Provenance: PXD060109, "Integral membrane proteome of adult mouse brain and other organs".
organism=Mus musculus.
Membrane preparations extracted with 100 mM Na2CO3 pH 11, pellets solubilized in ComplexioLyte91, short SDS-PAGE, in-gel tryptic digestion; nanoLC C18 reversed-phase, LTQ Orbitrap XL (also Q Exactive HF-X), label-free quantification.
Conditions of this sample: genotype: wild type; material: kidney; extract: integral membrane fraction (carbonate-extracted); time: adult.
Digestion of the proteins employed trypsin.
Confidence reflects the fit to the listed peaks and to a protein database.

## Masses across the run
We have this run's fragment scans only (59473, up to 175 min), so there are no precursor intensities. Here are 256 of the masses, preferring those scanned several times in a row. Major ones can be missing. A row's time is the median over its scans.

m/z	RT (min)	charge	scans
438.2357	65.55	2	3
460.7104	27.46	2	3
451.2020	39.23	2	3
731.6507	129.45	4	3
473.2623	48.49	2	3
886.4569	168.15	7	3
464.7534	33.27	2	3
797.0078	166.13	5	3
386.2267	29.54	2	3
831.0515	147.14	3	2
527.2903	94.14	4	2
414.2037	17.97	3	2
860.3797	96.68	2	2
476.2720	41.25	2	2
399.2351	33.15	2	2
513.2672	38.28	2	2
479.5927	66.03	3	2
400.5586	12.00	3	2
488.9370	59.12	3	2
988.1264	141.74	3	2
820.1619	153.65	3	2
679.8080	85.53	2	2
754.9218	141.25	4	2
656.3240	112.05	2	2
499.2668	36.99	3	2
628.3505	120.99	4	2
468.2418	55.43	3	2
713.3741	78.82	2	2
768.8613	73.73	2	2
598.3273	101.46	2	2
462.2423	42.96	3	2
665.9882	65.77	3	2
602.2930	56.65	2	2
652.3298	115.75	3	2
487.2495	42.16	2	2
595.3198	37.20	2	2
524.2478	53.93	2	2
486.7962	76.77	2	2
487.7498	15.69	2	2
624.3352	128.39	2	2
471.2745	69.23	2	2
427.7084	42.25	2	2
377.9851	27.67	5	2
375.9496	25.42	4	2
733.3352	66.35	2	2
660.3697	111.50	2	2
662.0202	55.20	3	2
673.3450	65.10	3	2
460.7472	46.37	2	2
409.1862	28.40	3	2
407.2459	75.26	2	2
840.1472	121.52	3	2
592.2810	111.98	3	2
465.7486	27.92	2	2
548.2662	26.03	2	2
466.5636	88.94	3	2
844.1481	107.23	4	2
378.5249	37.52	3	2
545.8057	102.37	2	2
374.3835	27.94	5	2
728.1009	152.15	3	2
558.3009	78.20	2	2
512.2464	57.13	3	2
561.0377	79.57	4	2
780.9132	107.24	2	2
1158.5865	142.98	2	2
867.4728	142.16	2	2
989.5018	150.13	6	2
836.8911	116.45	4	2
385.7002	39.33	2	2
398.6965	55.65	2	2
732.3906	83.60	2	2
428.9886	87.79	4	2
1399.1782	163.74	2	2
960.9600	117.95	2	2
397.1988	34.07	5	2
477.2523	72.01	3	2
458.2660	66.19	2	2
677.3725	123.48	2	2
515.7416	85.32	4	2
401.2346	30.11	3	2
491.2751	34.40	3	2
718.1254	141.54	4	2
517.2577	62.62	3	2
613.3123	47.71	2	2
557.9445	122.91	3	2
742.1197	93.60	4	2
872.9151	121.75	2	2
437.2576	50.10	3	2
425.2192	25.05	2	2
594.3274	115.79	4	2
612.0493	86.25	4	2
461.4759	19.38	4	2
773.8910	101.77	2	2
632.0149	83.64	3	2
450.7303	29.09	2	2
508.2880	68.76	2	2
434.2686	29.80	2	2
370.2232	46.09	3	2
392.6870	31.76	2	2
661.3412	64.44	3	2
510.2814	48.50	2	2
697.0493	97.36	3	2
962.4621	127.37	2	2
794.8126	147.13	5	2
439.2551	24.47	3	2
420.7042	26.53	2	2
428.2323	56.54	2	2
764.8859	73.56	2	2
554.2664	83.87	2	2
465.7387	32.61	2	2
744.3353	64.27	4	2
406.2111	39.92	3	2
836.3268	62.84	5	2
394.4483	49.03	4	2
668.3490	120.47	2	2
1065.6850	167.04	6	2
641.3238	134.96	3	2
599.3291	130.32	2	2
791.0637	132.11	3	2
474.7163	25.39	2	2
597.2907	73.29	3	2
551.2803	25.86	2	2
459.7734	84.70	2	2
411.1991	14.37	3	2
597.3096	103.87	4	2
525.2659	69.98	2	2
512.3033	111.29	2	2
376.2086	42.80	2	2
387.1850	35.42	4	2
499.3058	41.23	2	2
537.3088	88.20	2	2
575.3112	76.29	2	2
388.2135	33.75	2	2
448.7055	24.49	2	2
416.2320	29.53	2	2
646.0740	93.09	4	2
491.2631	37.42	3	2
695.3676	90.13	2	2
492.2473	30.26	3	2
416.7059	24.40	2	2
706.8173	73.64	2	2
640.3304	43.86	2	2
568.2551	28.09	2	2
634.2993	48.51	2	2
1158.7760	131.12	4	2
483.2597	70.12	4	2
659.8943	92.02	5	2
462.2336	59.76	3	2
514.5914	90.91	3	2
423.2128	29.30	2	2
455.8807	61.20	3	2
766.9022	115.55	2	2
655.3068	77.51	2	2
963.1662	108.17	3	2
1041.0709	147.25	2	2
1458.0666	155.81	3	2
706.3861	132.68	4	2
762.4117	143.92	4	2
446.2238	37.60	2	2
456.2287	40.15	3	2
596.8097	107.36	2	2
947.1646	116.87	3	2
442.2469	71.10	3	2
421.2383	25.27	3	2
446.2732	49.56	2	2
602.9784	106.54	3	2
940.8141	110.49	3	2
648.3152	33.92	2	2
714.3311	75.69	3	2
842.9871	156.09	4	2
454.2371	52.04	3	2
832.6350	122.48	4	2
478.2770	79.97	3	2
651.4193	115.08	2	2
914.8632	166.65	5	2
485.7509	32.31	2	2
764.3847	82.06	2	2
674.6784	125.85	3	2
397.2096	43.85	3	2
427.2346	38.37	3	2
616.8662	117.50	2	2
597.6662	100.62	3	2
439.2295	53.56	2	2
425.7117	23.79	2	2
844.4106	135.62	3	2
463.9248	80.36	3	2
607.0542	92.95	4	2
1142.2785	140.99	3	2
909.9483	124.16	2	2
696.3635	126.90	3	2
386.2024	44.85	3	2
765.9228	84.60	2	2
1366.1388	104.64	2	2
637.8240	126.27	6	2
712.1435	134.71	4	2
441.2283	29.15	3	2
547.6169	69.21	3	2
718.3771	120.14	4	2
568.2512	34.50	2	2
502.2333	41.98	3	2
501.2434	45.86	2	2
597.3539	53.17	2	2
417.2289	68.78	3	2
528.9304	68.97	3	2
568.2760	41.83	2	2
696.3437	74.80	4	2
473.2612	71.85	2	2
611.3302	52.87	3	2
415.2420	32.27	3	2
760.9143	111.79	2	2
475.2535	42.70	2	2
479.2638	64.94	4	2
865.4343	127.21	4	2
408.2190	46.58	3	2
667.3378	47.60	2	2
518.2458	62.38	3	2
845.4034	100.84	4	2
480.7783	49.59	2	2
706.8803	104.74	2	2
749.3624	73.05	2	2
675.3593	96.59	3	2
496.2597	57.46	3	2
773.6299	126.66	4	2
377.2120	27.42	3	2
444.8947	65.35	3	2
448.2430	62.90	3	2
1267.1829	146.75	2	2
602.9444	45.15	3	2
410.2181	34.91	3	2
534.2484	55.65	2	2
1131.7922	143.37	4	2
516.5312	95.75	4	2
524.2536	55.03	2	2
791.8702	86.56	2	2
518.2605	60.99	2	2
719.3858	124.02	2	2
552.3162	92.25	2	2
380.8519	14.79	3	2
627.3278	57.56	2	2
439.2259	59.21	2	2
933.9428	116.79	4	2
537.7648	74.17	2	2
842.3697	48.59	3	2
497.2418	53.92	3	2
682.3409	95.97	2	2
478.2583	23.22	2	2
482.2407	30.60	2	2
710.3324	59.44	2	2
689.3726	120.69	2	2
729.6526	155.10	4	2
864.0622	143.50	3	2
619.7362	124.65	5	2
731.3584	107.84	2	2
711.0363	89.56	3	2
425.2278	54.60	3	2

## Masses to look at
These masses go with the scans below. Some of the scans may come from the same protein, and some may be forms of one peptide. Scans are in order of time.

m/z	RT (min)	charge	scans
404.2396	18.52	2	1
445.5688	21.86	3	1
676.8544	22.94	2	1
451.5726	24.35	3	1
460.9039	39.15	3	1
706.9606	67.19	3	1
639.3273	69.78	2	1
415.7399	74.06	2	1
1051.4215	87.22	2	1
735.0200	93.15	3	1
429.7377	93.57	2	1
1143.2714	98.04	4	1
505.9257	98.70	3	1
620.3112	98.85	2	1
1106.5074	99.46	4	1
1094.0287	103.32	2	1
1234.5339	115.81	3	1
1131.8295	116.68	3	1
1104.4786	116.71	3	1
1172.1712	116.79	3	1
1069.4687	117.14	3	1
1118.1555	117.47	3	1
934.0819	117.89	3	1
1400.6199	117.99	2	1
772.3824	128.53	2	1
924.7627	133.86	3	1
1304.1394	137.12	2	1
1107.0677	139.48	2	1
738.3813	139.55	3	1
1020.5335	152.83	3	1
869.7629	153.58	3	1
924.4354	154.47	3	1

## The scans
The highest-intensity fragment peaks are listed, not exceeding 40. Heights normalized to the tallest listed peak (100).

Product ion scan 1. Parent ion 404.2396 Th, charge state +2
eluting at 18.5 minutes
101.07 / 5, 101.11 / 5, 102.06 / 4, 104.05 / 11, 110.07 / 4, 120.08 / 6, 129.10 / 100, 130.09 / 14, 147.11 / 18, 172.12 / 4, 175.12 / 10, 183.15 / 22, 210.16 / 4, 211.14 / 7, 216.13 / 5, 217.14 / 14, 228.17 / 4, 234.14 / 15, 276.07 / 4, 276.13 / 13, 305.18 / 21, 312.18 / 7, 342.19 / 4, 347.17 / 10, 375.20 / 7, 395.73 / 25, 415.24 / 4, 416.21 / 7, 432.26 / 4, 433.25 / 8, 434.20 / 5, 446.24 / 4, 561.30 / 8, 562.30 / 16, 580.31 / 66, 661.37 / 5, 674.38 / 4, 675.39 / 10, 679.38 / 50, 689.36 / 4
Match: KVFQASK, 99%
Protein: Low-density lipoprotein receptor-related protein 2 (Lrp2, A2ARV4)
Explained peaks: 101.07 immonium Q, 101.11 a1, 120.08 immonium F, 129.10 y1-H2O, 130.09 y1-NH3, 147.11 y1, 210.16 b2-H2O, 211.14 b2-NH3, 216.13 y2-H2O, 228.17 b2, 234.14 y2, 276.13 internal FQ, 305.18 y3, 347.17 internal FQA, 375.20 internal VFQ, 395.73 precursor-NH3++, 416.21 y4-NH3, 434.20 internal FQAS, 446.24 internal VFQA, 562.30 y5-H2O, 580.31 y5, 661.37 b6, 679.38 y6

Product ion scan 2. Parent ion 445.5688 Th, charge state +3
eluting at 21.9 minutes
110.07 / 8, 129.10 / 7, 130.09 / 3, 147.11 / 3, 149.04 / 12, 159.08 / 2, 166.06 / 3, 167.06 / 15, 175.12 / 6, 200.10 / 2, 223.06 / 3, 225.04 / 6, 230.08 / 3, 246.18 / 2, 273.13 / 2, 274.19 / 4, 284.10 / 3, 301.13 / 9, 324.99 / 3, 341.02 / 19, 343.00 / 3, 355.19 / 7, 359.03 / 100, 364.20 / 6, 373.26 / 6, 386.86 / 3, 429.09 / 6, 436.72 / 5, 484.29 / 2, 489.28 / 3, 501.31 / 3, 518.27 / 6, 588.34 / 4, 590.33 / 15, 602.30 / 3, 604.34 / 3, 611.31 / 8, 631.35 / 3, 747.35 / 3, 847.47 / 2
Match: IHRD[Dehydrated]GGESQVVR, 25% or IHRDGGE[Dehydrated]SQVVR, 10%
Positional isomers that this scan does not fully resolve.
Protein: Low-density lipoprotein receptor-related protein 2 (Lrp2, A2ARV4), if the peptide is right
Explained peaks for the first candidate: 110.07 immonium H, 175.12 y1, 274.19 y2, 373.26 y3, 484.29 y4-NH3, 501.31 y4, 588.34 y5, 602.30 y11-H2O++, 611.31 y11++, 747.35 b7

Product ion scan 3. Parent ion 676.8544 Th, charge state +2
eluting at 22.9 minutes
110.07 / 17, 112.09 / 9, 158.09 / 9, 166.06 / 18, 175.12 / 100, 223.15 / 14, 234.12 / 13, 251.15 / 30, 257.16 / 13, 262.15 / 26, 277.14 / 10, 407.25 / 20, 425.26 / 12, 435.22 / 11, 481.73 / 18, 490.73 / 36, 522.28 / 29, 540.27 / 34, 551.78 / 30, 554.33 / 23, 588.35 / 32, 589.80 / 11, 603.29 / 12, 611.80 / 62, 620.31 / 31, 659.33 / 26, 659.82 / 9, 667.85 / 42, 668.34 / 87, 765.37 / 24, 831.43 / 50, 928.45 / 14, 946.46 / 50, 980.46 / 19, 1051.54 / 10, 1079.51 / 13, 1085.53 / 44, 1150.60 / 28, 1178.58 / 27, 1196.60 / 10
Match: IHRDGGESQVVR, 99%
Protein: Low-density lipoprotein receptor-related protein 2 (Lrp2, A2ARV4)
Explained peaks: 110.07 immonium H, 112.09 immonium R-NH3, 158.09 y1-NH3, 175.12 y1, 223.15 a2, 251.15 b2, 257.16 y2-NH3, 407.25 b3, 481.73 b9-H2O++, 490.73 b9++, 522.28 b4, 540.27 b10++, 551.78 y10++, 588.35 y5, 589.80 b11++, 611.80 y11-NH3++, 620.31 y11++, 667.85 precursor-H2O++, 668.34 precursor-NH3++, 765.37 b7, 831.43 y8, 928.45 y9-H2O, 946.46 y9, 980.46 b9, 1079.51 b10, 1085.53 y10-NH3, 1150.60 a11, 1178.58 b11

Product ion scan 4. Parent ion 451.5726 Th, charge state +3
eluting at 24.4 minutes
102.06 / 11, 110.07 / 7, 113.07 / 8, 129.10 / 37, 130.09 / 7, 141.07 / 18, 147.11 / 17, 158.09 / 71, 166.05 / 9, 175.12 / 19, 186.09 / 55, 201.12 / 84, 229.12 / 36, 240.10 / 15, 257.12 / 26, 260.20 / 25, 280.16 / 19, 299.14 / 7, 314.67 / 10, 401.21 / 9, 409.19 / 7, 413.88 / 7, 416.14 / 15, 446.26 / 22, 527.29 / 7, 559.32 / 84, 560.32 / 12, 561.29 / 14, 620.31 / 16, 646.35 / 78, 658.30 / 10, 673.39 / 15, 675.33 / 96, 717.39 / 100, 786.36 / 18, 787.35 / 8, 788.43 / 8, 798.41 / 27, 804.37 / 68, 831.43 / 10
The same neutral mass as scan 3, at another charge. Shared peaks include scan 3's y1, y8 and y11++.
Match: IHRDGGESQVVR, 90%
Protein: Low-density lipoprotein receptor-related protein 2 (Lrp2, A2ARV4)
Explained peaks: 102.06 immonium E, 110.07 immonium H, 158.09 y1-NH3, 175.12 y1, 409.19 internal HRD, 413.88 y11+++, 561.29 b5-H2O, 620.31 y11++, 717.39 y6, 831.43 y8

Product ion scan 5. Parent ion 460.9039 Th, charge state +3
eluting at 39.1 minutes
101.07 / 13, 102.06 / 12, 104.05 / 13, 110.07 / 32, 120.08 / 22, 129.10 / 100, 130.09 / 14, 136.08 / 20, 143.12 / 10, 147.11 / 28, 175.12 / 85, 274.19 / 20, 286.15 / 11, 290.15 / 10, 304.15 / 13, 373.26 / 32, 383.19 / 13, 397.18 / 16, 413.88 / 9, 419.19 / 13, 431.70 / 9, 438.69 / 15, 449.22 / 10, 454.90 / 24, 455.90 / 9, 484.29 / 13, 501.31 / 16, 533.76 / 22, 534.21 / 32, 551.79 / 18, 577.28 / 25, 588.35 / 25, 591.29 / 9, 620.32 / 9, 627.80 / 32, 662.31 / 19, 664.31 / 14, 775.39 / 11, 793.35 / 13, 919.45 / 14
Compared with scan 4, the neutral mass is about 27.99 Da heavier. The peaks in common include scan 4's y1, y11++ and y11+++.
Match: [Formyl]-IHRDGGESQVVR, 90%
Protein: Low-density lipoprotein receptor-related protein 2 (Lrp2, A2ARV4)
Explained peaks: 101.07 immonium Q, 102.06 immonium E, 110.07 immonium H, 175.12 y1, 274.19 y2, 304.15 b5++, 373.26 y3, 397.18 b7++, 413.88 y11+++, 431.70 b8-H2O++, 454.90 precursor-H2O+++, 484.29 y4-NH3, 501.31 y4, 551.79 y10++, 588.35 y5, 620.32 y11++, 664.31 b6, 793.35 b7

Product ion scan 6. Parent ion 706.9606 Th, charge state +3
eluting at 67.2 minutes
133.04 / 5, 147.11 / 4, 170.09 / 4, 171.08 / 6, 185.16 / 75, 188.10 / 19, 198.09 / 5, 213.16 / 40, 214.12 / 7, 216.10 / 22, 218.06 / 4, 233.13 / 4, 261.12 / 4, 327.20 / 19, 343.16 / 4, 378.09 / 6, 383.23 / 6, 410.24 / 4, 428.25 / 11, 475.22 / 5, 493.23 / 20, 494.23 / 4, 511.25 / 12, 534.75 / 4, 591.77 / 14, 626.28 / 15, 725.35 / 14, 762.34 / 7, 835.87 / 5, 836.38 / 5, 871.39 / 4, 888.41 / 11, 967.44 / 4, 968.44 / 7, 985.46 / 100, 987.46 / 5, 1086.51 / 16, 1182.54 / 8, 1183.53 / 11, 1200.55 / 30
Match: C[Carbamidomethyl]GC[Carbamidomethyl]AFGTLEDDGKNC[Carbamidomethyl]ATSR, 60%
Protein: Low-density lipoprotein receptor-related protein 2 (Lrp2, A2ARV4), if the peptide is right
Explained peaks: 133.04 a1, 218.06 b2, 378.09 b3, 762.34 y14++, 835.87 y15++, 836.38 y15++ iso1, 871.39 y16++
Apparently also in the isolation window: LVNTPYVDNSYK, 2+, precursor 706.86. Ions: 147.11 y1, 213.16 b2, 327.20 b3, 428.25 b4, 511.25 y4, 626.28 y5, 725.35 y6, 888.41 y7, 985.46 y8, 1086.51 y9, 1200.55 y10

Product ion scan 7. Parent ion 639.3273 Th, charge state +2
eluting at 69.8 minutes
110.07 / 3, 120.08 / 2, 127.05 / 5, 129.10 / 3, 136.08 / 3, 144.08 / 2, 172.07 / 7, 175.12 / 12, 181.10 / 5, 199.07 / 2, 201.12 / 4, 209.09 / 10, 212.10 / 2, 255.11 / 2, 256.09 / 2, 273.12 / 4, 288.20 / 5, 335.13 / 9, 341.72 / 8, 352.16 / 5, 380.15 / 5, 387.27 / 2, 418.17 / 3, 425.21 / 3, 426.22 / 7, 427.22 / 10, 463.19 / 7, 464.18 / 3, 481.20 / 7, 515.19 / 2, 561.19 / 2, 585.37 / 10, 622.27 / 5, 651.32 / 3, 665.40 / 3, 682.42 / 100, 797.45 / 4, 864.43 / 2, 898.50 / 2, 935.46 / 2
Match: [Gln->pyro-Glu]-QPGNTDPPTVIR, 99%
Protein: Low-density lipoprotein receptor-related protein 2 (Lrp2, A2ARV4)
Explained peaks: 144.08 internal GN-CO, 172.07 internal GN, 175.12 y1, 181.10 a2, 201.12 internal TV, 209.09 b2, 255.11 internal GNT-H2O, 273.12 internal GNT, 288.20 y2, 341.72 y6++, 352.16 a4, 380.15 b4, 387.27 y3, 463.19 b5-H2O, 464.18 b5-NH3, 481.20 b5, 585.37 y5, 665.40 y6-NH3, 682.42 y6, 797.45 y7, 898.50 y8

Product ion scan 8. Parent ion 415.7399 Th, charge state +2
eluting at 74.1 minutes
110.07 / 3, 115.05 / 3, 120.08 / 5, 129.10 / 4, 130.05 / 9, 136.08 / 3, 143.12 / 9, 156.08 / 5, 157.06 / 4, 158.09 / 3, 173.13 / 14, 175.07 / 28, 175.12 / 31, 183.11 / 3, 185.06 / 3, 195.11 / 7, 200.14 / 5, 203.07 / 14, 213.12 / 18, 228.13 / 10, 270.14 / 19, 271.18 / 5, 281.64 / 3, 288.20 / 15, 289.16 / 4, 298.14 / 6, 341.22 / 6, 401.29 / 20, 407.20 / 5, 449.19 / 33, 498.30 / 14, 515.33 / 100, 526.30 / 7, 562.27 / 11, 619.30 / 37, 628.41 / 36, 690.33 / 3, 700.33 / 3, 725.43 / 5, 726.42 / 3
Match: DSINLLR, 99%
Protein: Low-density lipoprotein receptor-related protein 2 (Lrp2, A2ARV4)
Explained peaks: 158.09 y1-NH3, 175.07 a2, 175.12 y1, 185.06 b2-H2O, 200.14 internal IN-CO, 203.07 b2, 228.13 internal IN, 271.18 y2-NH3, 288.20 y2, 298.14 b3-H2O, 341.22 internal INL, 401.29 y3, 498.30 y4-NH3, 515.33 y4, 628.41 y5

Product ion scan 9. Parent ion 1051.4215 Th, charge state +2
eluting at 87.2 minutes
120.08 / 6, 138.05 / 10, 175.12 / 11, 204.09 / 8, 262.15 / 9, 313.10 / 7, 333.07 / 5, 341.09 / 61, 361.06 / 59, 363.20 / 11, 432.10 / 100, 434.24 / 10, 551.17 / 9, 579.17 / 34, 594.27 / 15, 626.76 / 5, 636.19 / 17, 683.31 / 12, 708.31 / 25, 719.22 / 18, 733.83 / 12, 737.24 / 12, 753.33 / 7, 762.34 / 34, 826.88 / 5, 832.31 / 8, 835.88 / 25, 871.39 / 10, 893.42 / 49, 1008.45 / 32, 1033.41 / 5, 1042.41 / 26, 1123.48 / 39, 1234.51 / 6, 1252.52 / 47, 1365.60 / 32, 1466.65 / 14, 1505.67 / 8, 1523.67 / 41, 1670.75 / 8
Match: unassigned

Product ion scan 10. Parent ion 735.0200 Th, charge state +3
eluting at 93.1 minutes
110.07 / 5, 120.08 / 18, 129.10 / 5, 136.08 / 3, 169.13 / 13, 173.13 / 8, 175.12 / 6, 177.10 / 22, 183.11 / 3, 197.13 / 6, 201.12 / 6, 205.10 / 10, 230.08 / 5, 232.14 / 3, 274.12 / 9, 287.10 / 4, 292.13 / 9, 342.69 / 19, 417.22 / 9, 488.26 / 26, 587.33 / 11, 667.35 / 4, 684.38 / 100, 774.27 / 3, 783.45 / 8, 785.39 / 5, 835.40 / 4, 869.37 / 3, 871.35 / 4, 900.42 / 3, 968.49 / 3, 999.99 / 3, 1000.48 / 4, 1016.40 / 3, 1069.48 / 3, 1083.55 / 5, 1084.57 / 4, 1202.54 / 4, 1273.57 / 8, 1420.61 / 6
Match: GFSLELSDHSEAM[Oxidation]VPVAGQGR, 99%
Protein: Low-density lipoprotein receptor-related protein 2 (Lrp2, A2ARV4)
Explained peaks: 110.07 immonium H, 120.08 immonium F, 169.13 internal VP-CO, 173.13 internal SL-CO, 175.12 y1, 177.10 a2, 183.11 internal SL-H2O, 197.13 internal VP, 201.12 internal SL, 205.10 b2, 232.14 y2, 274.12 b3-H2O, 292.13 b3, 342.69 y7++, 417.22 y4, 488.26 y5, 587.33 y6, 667.35 y7-NH3, 684.38 y7, 783.45 y8, 835.40 y16++, 999.99 y19++, 1202.54 b11, 1273.57 b12, 1420.61 b13

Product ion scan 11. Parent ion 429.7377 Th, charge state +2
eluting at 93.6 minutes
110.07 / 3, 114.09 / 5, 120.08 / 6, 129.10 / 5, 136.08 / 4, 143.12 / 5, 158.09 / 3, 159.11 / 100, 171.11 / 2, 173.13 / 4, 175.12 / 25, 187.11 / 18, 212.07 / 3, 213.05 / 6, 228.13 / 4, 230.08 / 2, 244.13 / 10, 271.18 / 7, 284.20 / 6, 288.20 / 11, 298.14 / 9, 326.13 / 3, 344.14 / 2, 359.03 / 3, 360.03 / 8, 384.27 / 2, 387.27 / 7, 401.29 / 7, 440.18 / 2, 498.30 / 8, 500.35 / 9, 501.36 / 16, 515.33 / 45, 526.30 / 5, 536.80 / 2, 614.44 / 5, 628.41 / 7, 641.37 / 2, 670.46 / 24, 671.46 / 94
Against scan 8, the neutral mass is about 28.00 Da heavier. Shared peaks include scan 8's y1, y2, y3, y4 and y5.
Match: [Formyl]-DSINLLR, 85%
Protein: Low-density lipoprotein receptor-related protein 2 (Lrp2, A2ARV4)
Explained peaks: 158.09 y1-NH3, 175.12 y1, 213.05 b2-H2O, 271.18 y2-NH3, 288.20 y2, 326.13 b3-H2O, 344.14 b3, 401.29 y3, 440.18 b4-H2O, 498.30 y4-NH3, 515.33 y4, 628.41 y5

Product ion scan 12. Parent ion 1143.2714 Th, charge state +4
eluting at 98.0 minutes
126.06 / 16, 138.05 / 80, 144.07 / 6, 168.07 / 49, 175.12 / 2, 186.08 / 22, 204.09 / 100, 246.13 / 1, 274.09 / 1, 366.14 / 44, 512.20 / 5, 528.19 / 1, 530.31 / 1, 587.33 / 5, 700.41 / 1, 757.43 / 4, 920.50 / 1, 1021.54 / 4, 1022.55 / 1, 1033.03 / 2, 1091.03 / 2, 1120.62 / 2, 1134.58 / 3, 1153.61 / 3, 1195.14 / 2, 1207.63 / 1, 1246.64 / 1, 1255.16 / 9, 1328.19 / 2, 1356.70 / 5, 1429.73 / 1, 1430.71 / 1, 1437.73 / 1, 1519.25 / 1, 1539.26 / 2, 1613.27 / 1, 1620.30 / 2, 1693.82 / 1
Match: IKPNGSNFTNIVTYGIGANGIR plus an N-glycan near 2264 Da; its composition is open, 90%
Protein: Low-density lipoprotein receptor-related protein 2 (Lrp2, A2ARV4)
Explained peaks: 138.05 HexNAc fragment oxonium, 144.07 HexNAc fragment oxonium, 168.07 HexNAc-2H2O oxonium, 175.12 y1, 186.08 HexNAc-H2O oxonium, 204.09 HexNAc oxonium, 366.14 HexHexNAc oxonium, 512.20 HexHexNAcFuc oxonium, 528.19 Hex2HexNAc oxonium, 530.31 y5, 587.33 y6, 700.41 y7, 757.43 y8, 920.50 y9, 1021.54 y10, 1033.03 y20++, 1120.62 y11, 1153.61 Y0++, 1255.16 Y1++, 1328.19 Y1+Fuc++, 1356.70 Y2++, 1429.73 Y2+Fuc++, 1437.73 Y3++

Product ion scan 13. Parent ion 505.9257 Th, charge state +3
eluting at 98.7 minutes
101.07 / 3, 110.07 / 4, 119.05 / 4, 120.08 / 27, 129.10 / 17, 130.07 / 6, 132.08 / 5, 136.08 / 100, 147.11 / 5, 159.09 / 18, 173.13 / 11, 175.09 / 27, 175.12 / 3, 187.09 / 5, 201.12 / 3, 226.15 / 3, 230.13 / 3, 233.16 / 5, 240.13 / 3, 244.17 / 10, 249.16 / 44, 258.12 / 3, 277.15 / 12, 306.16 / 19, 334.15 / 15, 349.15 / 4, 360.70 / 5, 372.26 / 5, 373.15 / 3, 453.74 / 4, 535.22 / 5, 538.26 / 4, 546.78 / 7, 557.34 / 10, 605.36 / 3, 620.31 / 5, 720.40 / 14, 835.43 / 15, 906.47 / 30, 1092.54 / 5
Match: YLFWADYGQKPK, 99%
Protein: Low-density lipoprotein receptor-related protein 2 (Lrp2, A2ARV4)
Explained peaks: 101.07 immonium Q, 120.08 immonium F, 129.10 y1-H2O, 136.08 immonium Y, 147.11 y1, 159.09 immonium W, 226.15 y2-H2O, 230.13 internal WA-CO, 244.17 y2, 249.16 a2, 258.12 internal WA, 277.15 b2, 306.16 internal FW-CO, 334.15 internal FW, 349.15 internal YGQ, 360.70 y6++, 372.26 y3, 373.15 internal WAD, 453.74 y8++, 538.26 y9-NH3++, 546.78 y9++, 557.34 y5, 620.31 y10++, 720.40 y6, 835.43 y7, 906.47 y8, 1092.54 y9

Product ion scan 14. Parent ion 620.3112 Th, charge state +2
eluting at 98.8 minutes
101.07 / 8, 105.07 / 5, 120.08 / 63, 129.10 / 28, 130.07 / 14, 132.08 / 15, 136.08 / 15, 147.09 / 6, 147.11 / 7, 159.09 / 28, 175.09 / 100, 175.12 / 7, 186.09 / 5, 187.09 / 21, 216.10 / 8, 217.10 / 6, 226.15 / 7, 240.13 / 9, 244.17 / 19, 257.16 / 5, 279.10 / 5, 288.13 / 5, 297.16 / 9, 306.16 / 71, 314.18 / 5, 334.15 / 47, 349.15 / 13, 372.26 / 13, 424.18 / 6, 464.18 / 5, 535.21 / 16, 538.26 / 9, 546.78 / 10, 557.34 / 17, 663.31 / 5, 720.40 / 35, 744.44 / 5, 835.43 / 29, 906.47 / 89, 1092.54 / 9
Compared with scan 13, this peptide measures about 276.15 Da lighter. The peaks in common include that scan's y2, y3, y5, y6, y7, y8, y9 and y9++.
Match: FWADYGQKPK, 99%
Protein: Low-density lipoprotein receptor-related protein 2 (Lrp2, A2ARV4)
Explained peaks: 101.07 immonium Q, 120.08 immonium F, 129.10 y1-H2O, 136.08 immonium Y, 147.11 y1, 159.09 immonium W, 186.09 internal GQ, 226.15 y2-H2O, 244.17 y2, 257.16 internal QK, 279.10 internal DY, 306.16 a2, 314.18 internal GQK, 334.15 b2, 349.15 internal YGQ, 372.26 y3, 464.18 internal DYGQ, 546.78 y9++, 557.34 y5, 720.40 y6, 835.43 y7, 906.47 y8, 1092.54 y9

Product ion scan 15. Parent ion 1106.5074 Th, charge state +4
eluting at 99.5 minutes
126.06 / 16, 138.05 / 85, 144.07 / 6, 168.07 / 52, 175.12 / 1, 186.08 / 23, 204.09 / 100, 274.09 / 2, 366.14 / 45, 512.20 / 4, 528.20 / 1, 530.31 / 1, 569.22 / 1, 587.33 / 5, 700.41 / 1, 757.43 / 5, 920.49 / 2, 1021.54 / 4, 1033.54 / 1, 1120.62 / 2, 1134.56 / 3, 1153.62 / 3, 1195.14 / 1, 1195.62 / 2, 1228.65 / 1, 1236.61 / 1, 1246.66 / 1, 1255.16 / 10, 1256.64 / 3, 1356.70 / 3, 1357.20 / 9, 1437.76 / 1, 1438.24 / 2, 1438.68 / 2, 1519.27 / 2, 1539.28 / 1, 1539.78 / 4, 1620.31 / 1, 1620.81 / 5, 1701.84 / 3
Match: IKPNGSNFTNIVTYGIGANGIR plus an N-glycan near 2117 Da; its composition is open, 90%
Protein: Low-density lipoprotein receptor-related protein 2 (Lrp2, A2ARV4)
Explained peaks: 138.05 HexNAc fragment oxonium, 144.07 HexNAc fragment oxonium, 168.07 HexNAc-2H2O oxonium, 175.12 y1, 186.08 HexNAc-H2O oxonium, 204.09 HexNAc oxonium, 274.09 NeuAc-H2O oxonium, 366.14 HexHexNAc oxonium, 528.20 Hex2HexNAc oxonium, 530.31 y5, 587.33 y6, 700.41 y7, 757.43 y8, 920.49 y9, 1021.54 y10, 1120.62 y11, 1153.62 Y0++, 1255.16 Y1++, 1356.70 Y2++, 1357.20 Y2++ iso1

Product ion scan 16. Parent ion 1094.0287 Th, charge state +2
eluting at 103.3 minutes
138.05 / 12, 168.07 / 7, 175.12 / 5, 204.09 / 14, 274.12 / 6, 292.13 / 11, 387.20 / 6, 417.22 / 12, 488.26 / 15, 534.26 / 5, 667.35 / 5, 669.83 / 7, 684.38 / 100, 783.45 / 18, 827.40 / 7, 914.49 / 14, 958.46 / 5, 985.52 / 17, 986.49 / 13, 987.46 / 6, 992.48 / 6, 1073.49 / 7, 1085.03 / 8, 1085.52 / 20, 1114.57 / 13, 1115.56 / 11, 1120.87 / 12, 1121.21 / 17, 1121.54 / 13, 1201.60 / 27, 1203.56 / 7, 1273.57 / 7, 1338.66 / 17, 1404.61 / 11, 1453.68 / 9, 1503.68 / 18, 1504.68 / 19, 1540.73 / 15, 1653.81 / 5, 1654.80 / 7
Relative to scan 10, the neutral mass is about 16.00 Da lighter. The peaks in common include that scan's b3, b12, y1, y4, y5, y7 and y8. Moved by the same mass, divided by the ion's charge: that scan's b13 to 1404.61, y16++ to 827.40.
Match: GFSLELSDHSEAMVPVAGQGR, 99%
Protein: Low-density lipoprotein receptor-related protein 2 (Lrp2, A2ARV4)
Explained peaks: 175.12 y1, 274.12 b3-H2O, 292.13 b3, 387.20 b4-H2O, 417.22 y4, 488.26 y5, 534.26 b5, 667.35 y7-NH3, 669.83 y13++, 684.38 y7, 783.45 y8, 827.40 y16++, 914.49 y9, 985.52 y10, 1073.49 b10, 1085.03 precursor-H2O++, 1085.52 precursor-NH3++, 1114.57 y11, 1201.60 y12, 1273.57 b12, 1338.66 y13, 1404.61 b13, 1453.68 y14, 1503.68 b14, 1504.68 b14 iso1, 1540.73 y15, 1653.81 y16, 1654.80 y16 iso1

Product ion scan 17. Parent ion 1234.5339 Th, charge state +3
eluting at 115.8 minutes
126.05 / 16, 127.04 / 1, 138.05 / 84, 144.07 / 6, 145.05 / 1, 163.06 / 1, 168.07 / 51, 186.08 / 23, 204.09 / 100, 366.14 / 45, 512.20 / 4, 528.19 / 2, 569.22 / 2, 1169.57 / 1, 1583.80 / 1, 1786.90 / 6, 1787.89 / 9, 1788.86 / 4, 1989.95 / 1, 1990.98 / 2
Match: no peptide assigned

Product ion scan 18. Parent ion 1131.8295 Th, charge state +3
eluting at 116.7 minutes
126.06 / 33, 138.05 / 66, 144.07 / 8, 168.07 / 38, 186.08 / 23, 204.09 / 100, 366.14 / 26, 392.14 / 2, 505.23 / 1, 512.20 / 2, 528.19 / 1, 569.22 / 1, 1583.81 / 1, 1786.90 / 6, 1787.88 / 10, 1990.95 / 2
Match: unassigned

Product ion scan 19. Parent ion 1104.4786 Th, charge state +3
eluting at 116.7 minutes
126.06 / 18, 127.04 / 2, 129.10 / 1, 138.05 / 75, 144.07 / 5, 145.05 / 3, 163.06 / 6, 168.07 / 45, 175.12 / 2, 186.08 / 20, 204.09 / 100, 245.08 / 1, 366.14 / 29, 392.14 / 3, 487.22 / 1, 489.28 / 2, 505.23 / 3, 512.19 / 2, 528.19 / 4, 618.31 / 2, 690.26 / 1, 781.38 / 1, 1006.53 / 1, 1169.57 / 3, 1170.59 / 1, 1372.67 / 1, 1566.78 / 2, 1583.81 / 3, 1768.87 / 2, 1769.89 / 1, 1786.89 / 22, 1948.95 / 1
Match: EDFLIYSLN[Glycan:HexNAc3Hex6Fuc1]NSLR, 90%
Protein: Low-density lipoprotein receptor-related protein 2 (Lrp2, A2ARV4)
Explained peaks: 138.05 HexNAc fragment oxonium, 144.07 HexNAc fragment oxonium, 168.07 HexNAc-2H2O oxonium, 175.12 y1, 186.08 HexNAc-H2O oxonium, 204.09 HexNAc oxonium, 245.08 b2, 366.14 HexHexNAc oxonium, 392.14 b3, 487.22 b4-H2O, 489.28 y4, 505.23 b4, 512.19 HexHexNAcFuc oxonium, 528.19 Hex2HexNAc oxonium, 618.31 b5, 781.38 b6, 1583.81 Y0, 1786.89 Y1

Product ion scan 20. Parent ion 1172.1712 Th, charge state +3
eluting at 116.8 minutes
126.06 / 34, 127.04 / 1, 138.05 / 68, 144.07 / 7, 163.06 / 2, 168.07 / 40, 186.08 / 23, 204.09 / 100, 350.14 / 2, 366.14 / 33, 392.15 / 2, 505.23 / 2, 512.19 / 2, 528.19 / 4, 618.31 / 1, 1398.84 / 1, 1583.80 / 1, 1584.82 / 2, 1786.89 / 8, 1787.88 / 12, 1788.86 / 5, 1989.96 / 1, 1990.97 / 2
Match: EDFLIYSLN[Glycan:HexNAc4Hex6Fuc1]NSLR, 90%
Protein: Low-density lipoprotein receptor-related protein 2 (Lrp2, A2ARV4)
Explained peaks: 138.05 HexNAc fragment oxonium, 144.07 HexNAc fragment oxonium, 168.07 HexNAc-2H2O oxonium, 186.08 HexNAc-H2O oxonium, 204.09 HexNAc oxonium, 366.14 HexHexNAc oxonium, 392.15 b3, 505.23 b4, 512.19 HexHexNAcFuc oxonium, 528.19 Hex2HexNAc oxonium, 618.31 b5, 1583.80 Y0, 1786.89 Y1, 1787.88 Y1 iso1, 1989.96 Y2, 1990.97 Y2 iso1

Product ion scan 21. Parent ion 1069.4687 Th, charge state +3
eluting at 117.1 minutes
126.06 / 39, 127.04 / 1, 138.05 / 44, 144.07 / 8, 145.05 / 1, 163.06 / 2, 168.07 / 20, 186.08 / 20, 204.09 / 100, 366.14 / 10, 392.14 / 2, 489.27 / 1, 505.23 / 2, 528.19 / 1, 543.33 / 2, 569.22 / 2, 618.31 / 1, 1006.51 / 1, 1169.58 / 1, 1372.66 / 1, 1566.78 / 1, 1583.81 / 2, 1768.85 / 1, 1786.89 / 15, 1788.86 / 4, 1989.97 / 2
Match: EDFLIYSLN[Glycan:HexNAc4Hex5]NSLR, 90%
Protein: Low-density lipoprotein receptor-related protein 2 (Lrp2, A2ARV4)
Explained peaks: 138.05 HexNAc fragment oxonium, 144.07 HexNAc fragment oxonium, 168.07 HexNAc-2H2O oxonium, 186.08 HexNAc-H2O oxonium, 204.09 HexNAc oxonium, 366.14 HexHexNAc oxonium, 392.14 b3, 489.27 y4, 505.23 b4, 528.19 Hex2HexNAc oxonium, 618.31 b5, 1583.81 Y0, 1786.89 Y1, 1989.97 Y2

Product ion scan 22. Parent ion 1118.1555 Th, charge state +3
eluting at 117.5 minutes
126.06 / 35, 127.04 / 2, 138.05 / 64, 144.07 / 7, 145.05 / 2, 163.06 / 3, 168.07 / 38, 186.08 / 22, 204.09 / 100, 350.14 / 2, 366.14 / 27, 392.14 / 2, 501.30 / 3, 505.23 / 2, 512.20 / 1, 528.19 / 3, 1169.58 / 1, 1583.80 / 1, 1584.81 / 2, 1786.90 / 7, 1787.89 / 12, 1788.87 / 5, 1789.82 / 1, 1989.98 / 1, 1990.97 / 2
Match: no confident match

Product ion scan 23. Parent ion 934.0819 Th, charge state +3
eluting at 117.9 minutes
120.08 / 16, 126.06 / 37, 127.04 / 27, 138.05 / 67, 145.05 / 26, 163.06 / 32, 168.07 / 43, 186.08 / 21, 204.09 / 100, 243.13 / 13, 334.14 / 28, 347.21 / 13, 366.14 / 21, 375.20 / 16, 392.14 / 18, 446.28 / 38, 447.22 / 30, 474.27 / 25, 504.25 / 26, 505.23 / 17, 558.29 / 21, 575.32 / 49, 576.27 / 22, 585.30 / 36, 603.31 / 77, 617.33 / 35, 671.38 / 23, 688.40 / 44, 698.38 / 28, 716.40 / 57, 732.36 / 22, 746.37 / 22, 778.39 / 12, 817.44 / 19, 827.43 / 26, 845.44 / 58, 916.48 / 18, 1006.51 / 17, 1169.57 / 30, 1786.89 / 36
Match: no reliable match

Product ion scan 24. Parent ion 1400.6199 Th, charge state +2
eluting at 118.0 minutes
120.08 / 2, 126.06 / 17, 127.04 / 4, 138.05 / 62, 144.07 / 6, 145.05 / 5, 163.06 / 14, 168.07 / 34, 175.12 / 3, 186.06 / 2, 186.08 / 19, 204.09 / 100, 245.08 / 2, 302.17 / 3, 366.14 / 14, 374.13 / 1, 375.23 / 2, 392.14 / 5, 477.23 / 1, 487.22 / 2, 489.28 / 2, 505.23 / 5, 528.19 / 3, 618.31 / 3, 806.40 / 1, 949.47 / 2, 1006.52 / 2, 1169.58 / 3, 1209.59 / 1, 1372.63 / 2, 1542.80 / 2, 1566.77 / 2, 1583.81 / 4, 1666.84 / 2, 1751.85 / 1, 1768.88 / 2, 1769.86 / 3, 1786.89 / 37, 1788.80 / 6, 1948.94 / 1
Match: EDFLIYSLN[Glycan:HexNAc2Hex5]NSLR, 90%
Protein: Low-density lipoprotein receptor-related protein 2 (Lrp2, A2ARV4)
Explained peaks: 120.08 immonium F, 138.05 HexNAc fragment oxonium, 144.07 HexNAc fragment oxonium, 168.07 HexNAc-2H2O oxonium, 175.12 y1, 186.08 HexNAc-H2O oxonium, 204.09 HexNAc oxonium, 245.08 b2, 366.14 HexHexNAc oxonium, 374.13 b3-H2O, 375.23 y3, 392.14 b3, 477.23 a4, 487.22 b4-H2O, 489.28 y4, 505.23 b4, 528.19 Hex2HexNAc oxonium, 618.31 b5, 949.47 y8-NH3, 1209.59 b10, 1583.81 Y0, 1786.89 Y1

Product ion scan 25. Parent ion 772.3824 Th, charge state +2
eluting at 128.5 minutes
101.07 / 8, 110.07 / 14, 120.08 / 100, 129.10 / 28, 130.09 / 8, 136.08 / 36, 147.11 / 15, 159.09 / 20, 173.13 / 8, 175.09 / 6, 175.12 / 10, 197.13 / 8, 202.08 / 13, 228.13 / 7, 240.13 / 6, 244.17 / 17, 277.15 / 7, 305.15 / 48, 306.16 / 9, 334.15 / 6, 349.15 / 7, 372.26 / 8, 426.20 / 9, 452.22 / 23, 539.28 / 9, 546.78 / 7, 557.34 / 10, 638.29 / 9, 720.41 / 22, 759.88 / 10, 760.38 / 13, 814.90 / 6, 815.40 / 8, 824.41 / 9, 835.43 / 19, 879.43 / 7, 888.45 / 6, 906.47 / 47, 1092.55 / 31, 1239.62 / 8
Compared with scan 13, the neutral mass is about 27.99 Da heavier. Shared peaks include scan 13's y2, y3, y5, y6, y7, y8, y9 and y9++. Moved by the same mass: that scan's b2 to 305.15.
Match: [Formyl]-YLFWADYGQKPK, 85%
Protein: Low-density lipoprotein receptor-related protein 2 (Lrp2, A2ARV4)
Explained peaks: 101.07 immonium Q, 120.08 immonium F, 129.10 y1-H2O, 130.09 y1-NH3, 136.08 immonium Y, 147.11 y1, 159.09 immonium W, 244.17 y2, 277.15 a2, 305.15 b2, 306.16 internal FW-CO, 334.15 internal FW, 349.15 internal YGQ, 372.26 y3, 452.22 b3, 546.78 y9++, 557.34 y5, 638.29 b4, 720.41 y6, 835.43 y7, 906.47 y8, 1092.55 y9, 1239.62 y10

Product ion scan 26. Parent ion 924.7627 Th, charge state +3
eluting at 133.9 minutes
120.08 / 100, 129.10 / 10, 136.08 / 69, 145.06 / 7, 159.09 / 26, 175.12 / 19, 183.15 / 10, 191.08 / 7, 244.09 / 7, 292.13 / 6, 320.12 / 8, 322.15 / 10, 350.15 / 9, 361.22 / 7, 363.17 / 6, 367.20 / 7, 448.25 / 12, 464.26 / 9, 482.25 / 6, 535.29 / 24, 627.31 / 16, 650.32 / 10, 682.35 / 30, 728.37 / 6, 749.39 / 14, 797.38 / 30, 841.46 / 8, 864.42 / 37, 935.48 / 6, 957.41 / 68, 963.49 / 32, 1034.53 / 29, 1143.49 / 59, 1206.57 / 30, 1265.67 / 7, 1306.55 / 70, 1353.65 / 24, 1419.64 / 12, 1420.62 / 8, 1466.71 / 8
Match: NVLHADVDVAN[Deamidated]GFIYWC[Carbamidomethyl]DFSSSVR, 95%
Protein: Low-density lipoprotein receptor-related protein 2 (Lrp2, A2ARV4)
Explained peaks: 120.08 immonium F, 136.08 immonium Y, 159.09 immonium W, 175.12 y1, 244.09 internal AN[Deamidated]G, 320.12 internal N[Deamidated]GF, 322.15 internal YW-CO, 350.15 internal YW, 361.22 y3, 448.25 y4, 464.26 b4, 482.25 b9++, 535.29 y5, 650.32 b6, 682.35 y6, 749.39 b7, 797.38 y7, 864.42 b8, 957.41 y8, 963.49 b9, 1034.53 b10, 1143.49 y9, 1206.57 b12, 1306.55 y10, 1353.65 b13, 1419.64 y11, 1466.71 b14

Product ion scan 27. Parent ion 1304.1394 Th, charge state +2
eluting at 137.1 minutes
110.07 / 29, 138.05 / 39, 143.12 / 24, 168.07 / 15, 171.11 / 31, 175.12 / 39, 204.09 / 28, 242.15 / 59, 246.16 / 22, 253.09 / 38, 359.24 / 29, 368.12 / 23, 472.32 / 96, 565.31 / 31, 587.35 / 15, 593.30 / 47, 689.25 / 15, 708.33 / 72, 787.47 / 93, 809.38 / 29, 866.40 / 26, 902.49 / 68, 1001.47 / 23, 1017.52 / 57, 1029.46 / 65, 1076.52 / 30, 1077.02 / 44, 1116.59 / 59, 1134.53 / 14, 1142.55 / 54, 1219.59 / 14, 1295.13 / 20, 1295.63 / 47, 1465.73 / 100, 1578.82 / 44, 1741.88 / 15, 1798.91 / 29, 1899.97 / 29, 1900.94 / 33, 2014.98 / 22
Match: GLAVDHDTGYIYWVDDSLDIIAR, 99%
Protein: Low-density lipoprotein receptor-related protein 2 (Lrp2, A2ARV4)
Explained peaks: 110.07 immonium H, 143.12 a2, 171.11 b2, 175.12 y1, 242.15 b3, 246.16 y2, 253.09 internal DH, 359.24 y3, 368.12 internal DHD, 472.32 y4, 565.31 a6, 587.35 y5, 593.30 b6, 708.33 b7, 787.47 y7, 809.38 b8, 866.40 b9, 902.49 y8, 1001.47 a10, 1017.52 y9, 1029.46 b10, 1076.52 y18++, 1077.02 y18++ iso1, 1116.59 y10, 1142.55 b11, 1295.13 precursor-H2O++, 1295.63 precursor-NH3++, 1465.73 y12, 1578.82 y13, 1741.88 y14, 1798.91 y15, 2014.98 y17

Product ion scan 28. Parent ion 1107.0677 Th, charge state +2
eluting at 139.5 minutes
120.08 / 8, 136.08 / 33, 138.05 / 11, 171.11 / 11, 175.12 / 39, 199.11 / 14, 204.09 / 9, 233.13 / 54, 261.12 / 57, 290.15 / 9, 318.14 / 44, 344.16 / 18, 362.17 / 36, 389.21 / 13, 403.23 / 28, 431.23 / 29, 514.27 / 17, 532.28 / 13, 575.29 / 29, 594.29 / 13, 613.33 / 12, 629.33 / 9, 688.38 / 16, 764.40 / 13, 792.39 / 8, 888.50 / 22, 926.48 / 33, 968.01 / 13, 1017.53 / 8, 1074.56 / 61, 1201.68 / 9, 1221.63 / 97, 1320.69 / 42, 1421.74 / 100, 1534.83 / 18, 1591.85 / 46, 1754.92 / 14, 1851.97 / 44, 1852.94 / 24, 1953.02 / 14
Match: YPTPYGITVFGESIIWVDR, 99%
Protein: Low-density lipoprotein receptor-related protein 2 (Lrp2, A2ARV4)
Explained peaks: 120.08 immonium F, 136.08 immonium Y, 171.11 internal GI, 175.12 y1, 199.11 internal PT, 233.13 a2, 261.12 b2, 290.15 y2, 318.14 internal PYG, 344.16 b3-H2O, 362.17 b3, 389.21 y3, 431.23 internal PYGI, 514.27 internal IWVD, 532.28 internal PYGIT, 575.29 y4, 629.33 internal PTPYGI, 688.38 y5, 764.40 a7, 792.39 b7, 888.50 y7, 926.48 y16++, 968.01 y17-H2O++, 1017.53 y8, 1074.56 y9, 1221.63 y10, 1320.69 y11, 1421.74 y12, 1534.83 y13, 1591.85 y14, 1754.92 y15, 1851.97 y16, 1953.02 y17

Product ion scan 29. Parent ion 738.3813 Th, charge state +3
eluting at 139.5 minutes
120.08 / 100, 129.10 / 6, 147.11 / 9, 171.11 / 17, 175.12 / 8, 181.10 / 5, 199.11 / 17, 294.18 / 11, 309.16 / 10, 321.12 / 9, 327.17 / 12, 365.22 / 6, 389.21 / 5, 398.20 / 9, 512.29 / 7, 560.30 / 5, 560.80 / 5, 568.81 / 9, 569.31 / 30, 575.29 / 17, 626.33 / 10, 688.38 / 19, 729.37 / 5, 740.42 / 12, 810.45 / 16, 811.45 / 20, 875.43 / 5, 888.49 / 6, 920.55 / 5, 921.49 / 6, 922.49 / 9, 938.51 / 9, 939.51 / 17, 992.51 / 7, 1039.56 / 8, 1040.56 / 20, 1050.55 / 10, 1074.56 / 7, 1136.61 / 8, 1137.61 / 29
Same neutral mass as scan 28, at another charge and at about the same time. The peaks in common include that scan's y1, y3, y4, y5, y7 and y9.
Match: YPTPYGITVFGESIIWVDR, 90%
Protein: Low-density lipoprotein receptor-related protein 2 (Lrp2, A2ARV4)
Explained peaks: 120.08 immonium F, 175.12 y1, 389.21 y3, 575.29 y4, 688.38 y5, 875.43 b8-H2O, 888.49 y7, 992.51 b9, 1074.56 y9

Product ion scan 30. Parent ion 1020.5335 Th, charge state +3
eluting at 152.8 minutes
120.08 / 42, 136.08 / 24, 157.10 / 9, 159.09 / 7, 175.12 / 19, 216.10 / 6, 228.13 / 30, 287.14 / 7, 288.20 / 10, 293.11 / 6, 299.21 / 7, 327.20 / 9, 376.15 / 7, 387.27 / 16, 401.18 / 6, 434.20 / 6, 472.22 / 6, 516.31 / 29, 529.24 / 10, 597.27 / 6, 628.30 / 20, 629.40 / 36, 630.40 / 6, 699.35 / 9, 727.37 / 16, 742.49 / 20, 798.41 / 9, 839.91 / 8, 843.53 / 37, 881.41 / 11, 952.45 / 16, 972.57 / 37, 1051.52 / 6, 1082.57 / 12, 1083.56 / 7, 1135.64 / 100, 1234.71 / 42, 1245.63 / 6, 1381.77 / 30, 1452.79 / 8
Match: GVAVDWVAGNLYFTNAFVYETLIEVIR, 99%
Protein: Low-density lipoprotein receptor-related protein 2 (Lrp2, A2ARV4)
Explained peaks: 120.08 immonium F, 136.08 immonium Y, 157.10 b2, 159.09 immonium W, 175.12 y1, 216.10 internal TN, 228.13 b3, 287.14 internal TNA, 288.20 y2, 293.11 internal YE, 299.21 a4, 327.20 b4, 387.27 y3, 401.18 internal VDW, 434.20 internal FTNA, 472.22 internal AVDW, 516.31 y4, 628.30 b6, 629.40 y5, 727.37 b7, 742.49 y6, 798.41 b8, 843.53 y7, 952.45 b10-NH3, 972.57 y8, 1082.57 b11, 1135.64 y9, 1234.71 y10, 1245.63 b12, 1381.77 y11, 1452.79 y12

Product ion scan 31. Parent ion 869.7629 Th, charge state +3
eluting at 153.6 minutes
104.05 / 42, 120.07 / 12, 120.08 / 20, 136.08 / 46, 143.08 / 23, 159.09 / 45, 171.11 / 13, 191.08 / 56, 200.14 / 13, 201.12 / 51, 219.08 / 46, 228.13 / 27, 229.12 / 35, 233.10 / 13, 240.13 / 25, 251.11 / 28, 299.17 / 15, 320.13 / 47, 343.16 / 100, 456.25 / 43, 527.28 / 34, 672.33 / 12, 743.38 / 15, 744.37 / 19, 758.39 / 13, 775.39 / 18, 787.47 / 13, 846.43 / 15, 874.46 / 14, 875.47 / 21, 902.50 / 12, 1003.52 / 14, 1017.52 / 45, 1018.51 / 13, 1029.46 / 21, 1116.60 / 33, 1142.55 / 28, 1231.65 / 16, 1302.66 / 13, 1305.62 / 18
The same neutral mass as scan 27, in a different charge state, but 16 min later. The peaks in common include scan 27's b2, b10, b11, y7, y8, y9 and y10.
Match: GLAVDHDTGYIYWVDDSLDIIAR, 90%
Protein: Low-density lipoprotein receptor-related protein 2 (Lrp2, A2ARV4)
Explained peaks: 136.08 immonium Y, 159.09 immonium W, 171.11 b2, 456.25 b5, 787.47 y7, 902.50 y8, 1017.52 y9, 1029.46 b10, 1116.60 y10, 1142.55 b11, 1302.66 y11, 1305.62 b12

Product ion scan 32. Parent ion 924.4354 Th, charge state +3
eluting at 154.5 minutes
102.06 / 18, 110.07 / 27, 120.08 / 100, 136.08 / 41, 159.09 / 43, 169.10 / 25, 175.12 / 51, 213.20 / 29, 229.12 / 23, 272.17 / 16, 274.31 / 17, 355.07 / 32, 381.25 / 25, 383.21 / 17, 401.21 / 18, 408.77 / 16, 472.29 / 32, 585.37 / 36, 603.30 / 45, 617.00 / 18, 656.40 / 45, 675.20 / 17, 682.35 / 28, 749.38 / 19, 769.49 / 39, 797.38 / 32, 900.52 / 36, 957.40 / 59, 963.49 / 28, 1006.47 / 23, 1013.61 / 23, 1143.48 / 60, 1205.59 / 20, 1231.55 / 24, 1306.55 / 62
Compared with scan 26, the neutral mass is about 0.98 Da lighter. The peaks in common include that scan's b9, y1, y6, y7, y8, y9 and y10. Moved by the same mass: that scan's b12 to 1205.59.
Match: NVLHADVDVANGFIYWC[Carbamidomethyl]DFSSSVR, 90%
Protein: Low-density lipoprotein receptor-related protein 2 (Lrp2, A2ARV4)
Explained peaks: 110.07 immonium H, 120.08 immonium F, 136.08 immonium Y, 159.09 immonium W, 175.12 y1, 603.30 b12++, 682.35 y6, 797.38 y7, 957.40 y8, 963.49 b9, 1143.48 y9, 1205.59 b12, 1306.55 y10

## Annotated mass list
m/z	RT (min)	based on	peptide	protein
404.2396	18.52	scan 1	KVFQASK	Lrp2
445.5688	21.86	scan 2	IHRD[Dehydrated]GGESQVVR (only a guess)	Lrp2, if the peptide is right
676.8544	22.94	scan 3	IHRDGGESQVVR	Lrp2
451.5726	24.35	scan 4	IHRDGGESQVVR	Lrp2
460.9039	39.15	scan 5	[Formyl]-IHRDGGESQVVR	Lrp2
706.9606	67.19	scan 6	C[Carbamidomethyl]GC[Carbamidomethyl]AFGTLEDDGKNC[Carbamidomethyl]ATSR (uncertain)	Lrp2, if the peptide is right
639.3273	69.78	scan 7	[Gln->pyro-Glu]-QPGNTDPPTVIR	Lrp2
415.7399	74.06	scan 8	DSINLLR	Lrp2
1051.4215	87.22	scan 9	not assigned	-
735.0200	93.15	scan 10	GFSLELSDHSEAM[Oxidation]VPVAGQGR	Lrp2
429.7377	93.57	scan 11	[Formyl]-DSINLLR	Lrp2
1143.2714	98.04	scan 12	IKPNGSNFTNIVTYGIGANGIR carrying about 2264 Da of N-glycan of unsettled composition	Lrp2
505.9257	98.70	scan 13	YLFWADYGQKPK	Lrp2
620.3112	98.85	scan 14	FWADYGQKPK	Lrp2
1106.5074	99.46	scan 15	IKPNGSNFTNIVTYGIGANGIR, glycosylated (about 2117 Da of glycan, composition uncertain)	Lrp2
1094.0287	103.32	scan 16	GFSLELSDHSEAMVPVAGQGR	Lrp2
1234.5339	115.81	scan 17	not assigned	-
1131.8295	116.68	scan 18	not assigned	-
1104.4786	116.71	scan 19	EDFLIYSLN[Glycan:HexNAc3Hex6Fuc1]NSLR	Lrp2
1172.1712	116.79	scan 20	EDFLIYSLN[Glycan:HexNAc4Hex6Fuc1]NSLR	Lrp2
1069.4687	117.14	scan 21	EDFLIYSLN[Glycan:HexNAc4Hex5]NSLR	Lrp2
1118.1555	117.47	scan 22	not assigned	-
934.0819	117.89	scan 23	not assigned	-
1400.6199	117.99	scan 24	EDFLIYSLN[Glycan:HexNAc2Hex5]NSLR	Lrp2
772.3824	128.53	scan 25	[Formyl]-YLFWADYGQKPK	Lrp2
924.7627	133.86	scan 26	NVLHADVDVAN[Deamidated]GFIYWC[Carbamidomethyl]DFSSSVR	Lrp2
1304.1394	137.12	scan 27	GLAVDHDTGYIYWVDDSLDIIAR	Lrp2
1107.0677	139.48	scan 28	YPTPYGITVFGESIIWVDR	Lrp2
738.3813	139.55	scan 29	YPTPYGITVFGESIIWVDR	Lrp2
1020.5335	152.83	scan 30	GVAVDWVAGNLYFTNAFVYETLIEVIR	Lrp2
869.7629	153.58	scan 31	GLAVDHDTGYIYWVDDSLDIIAR	Lrp2
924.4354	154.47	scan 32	NVLHADVDVANGFIYWC[Carbamidomethyl]DFSSSVR	Lrp2

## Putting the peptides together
- Scans 1, 3, 4, 5, 7, 8, 10, 11, 12, 13, 14, 15, 16, 19, 20, 21, 24, 25, 26, 27, 28, 29, 30, 31 and 32: 13 peptides of Low-density lipoprotein receptor-related protein 2 (Lrp2, A2ARV4). These scans cover residues 2076-2120, 2128-2176, 2204-2215, 2239-2273, 2278-2296, 2300-2325 and 2388-2400 of its 4660 residues. Scans 2 and 6 may belong here too.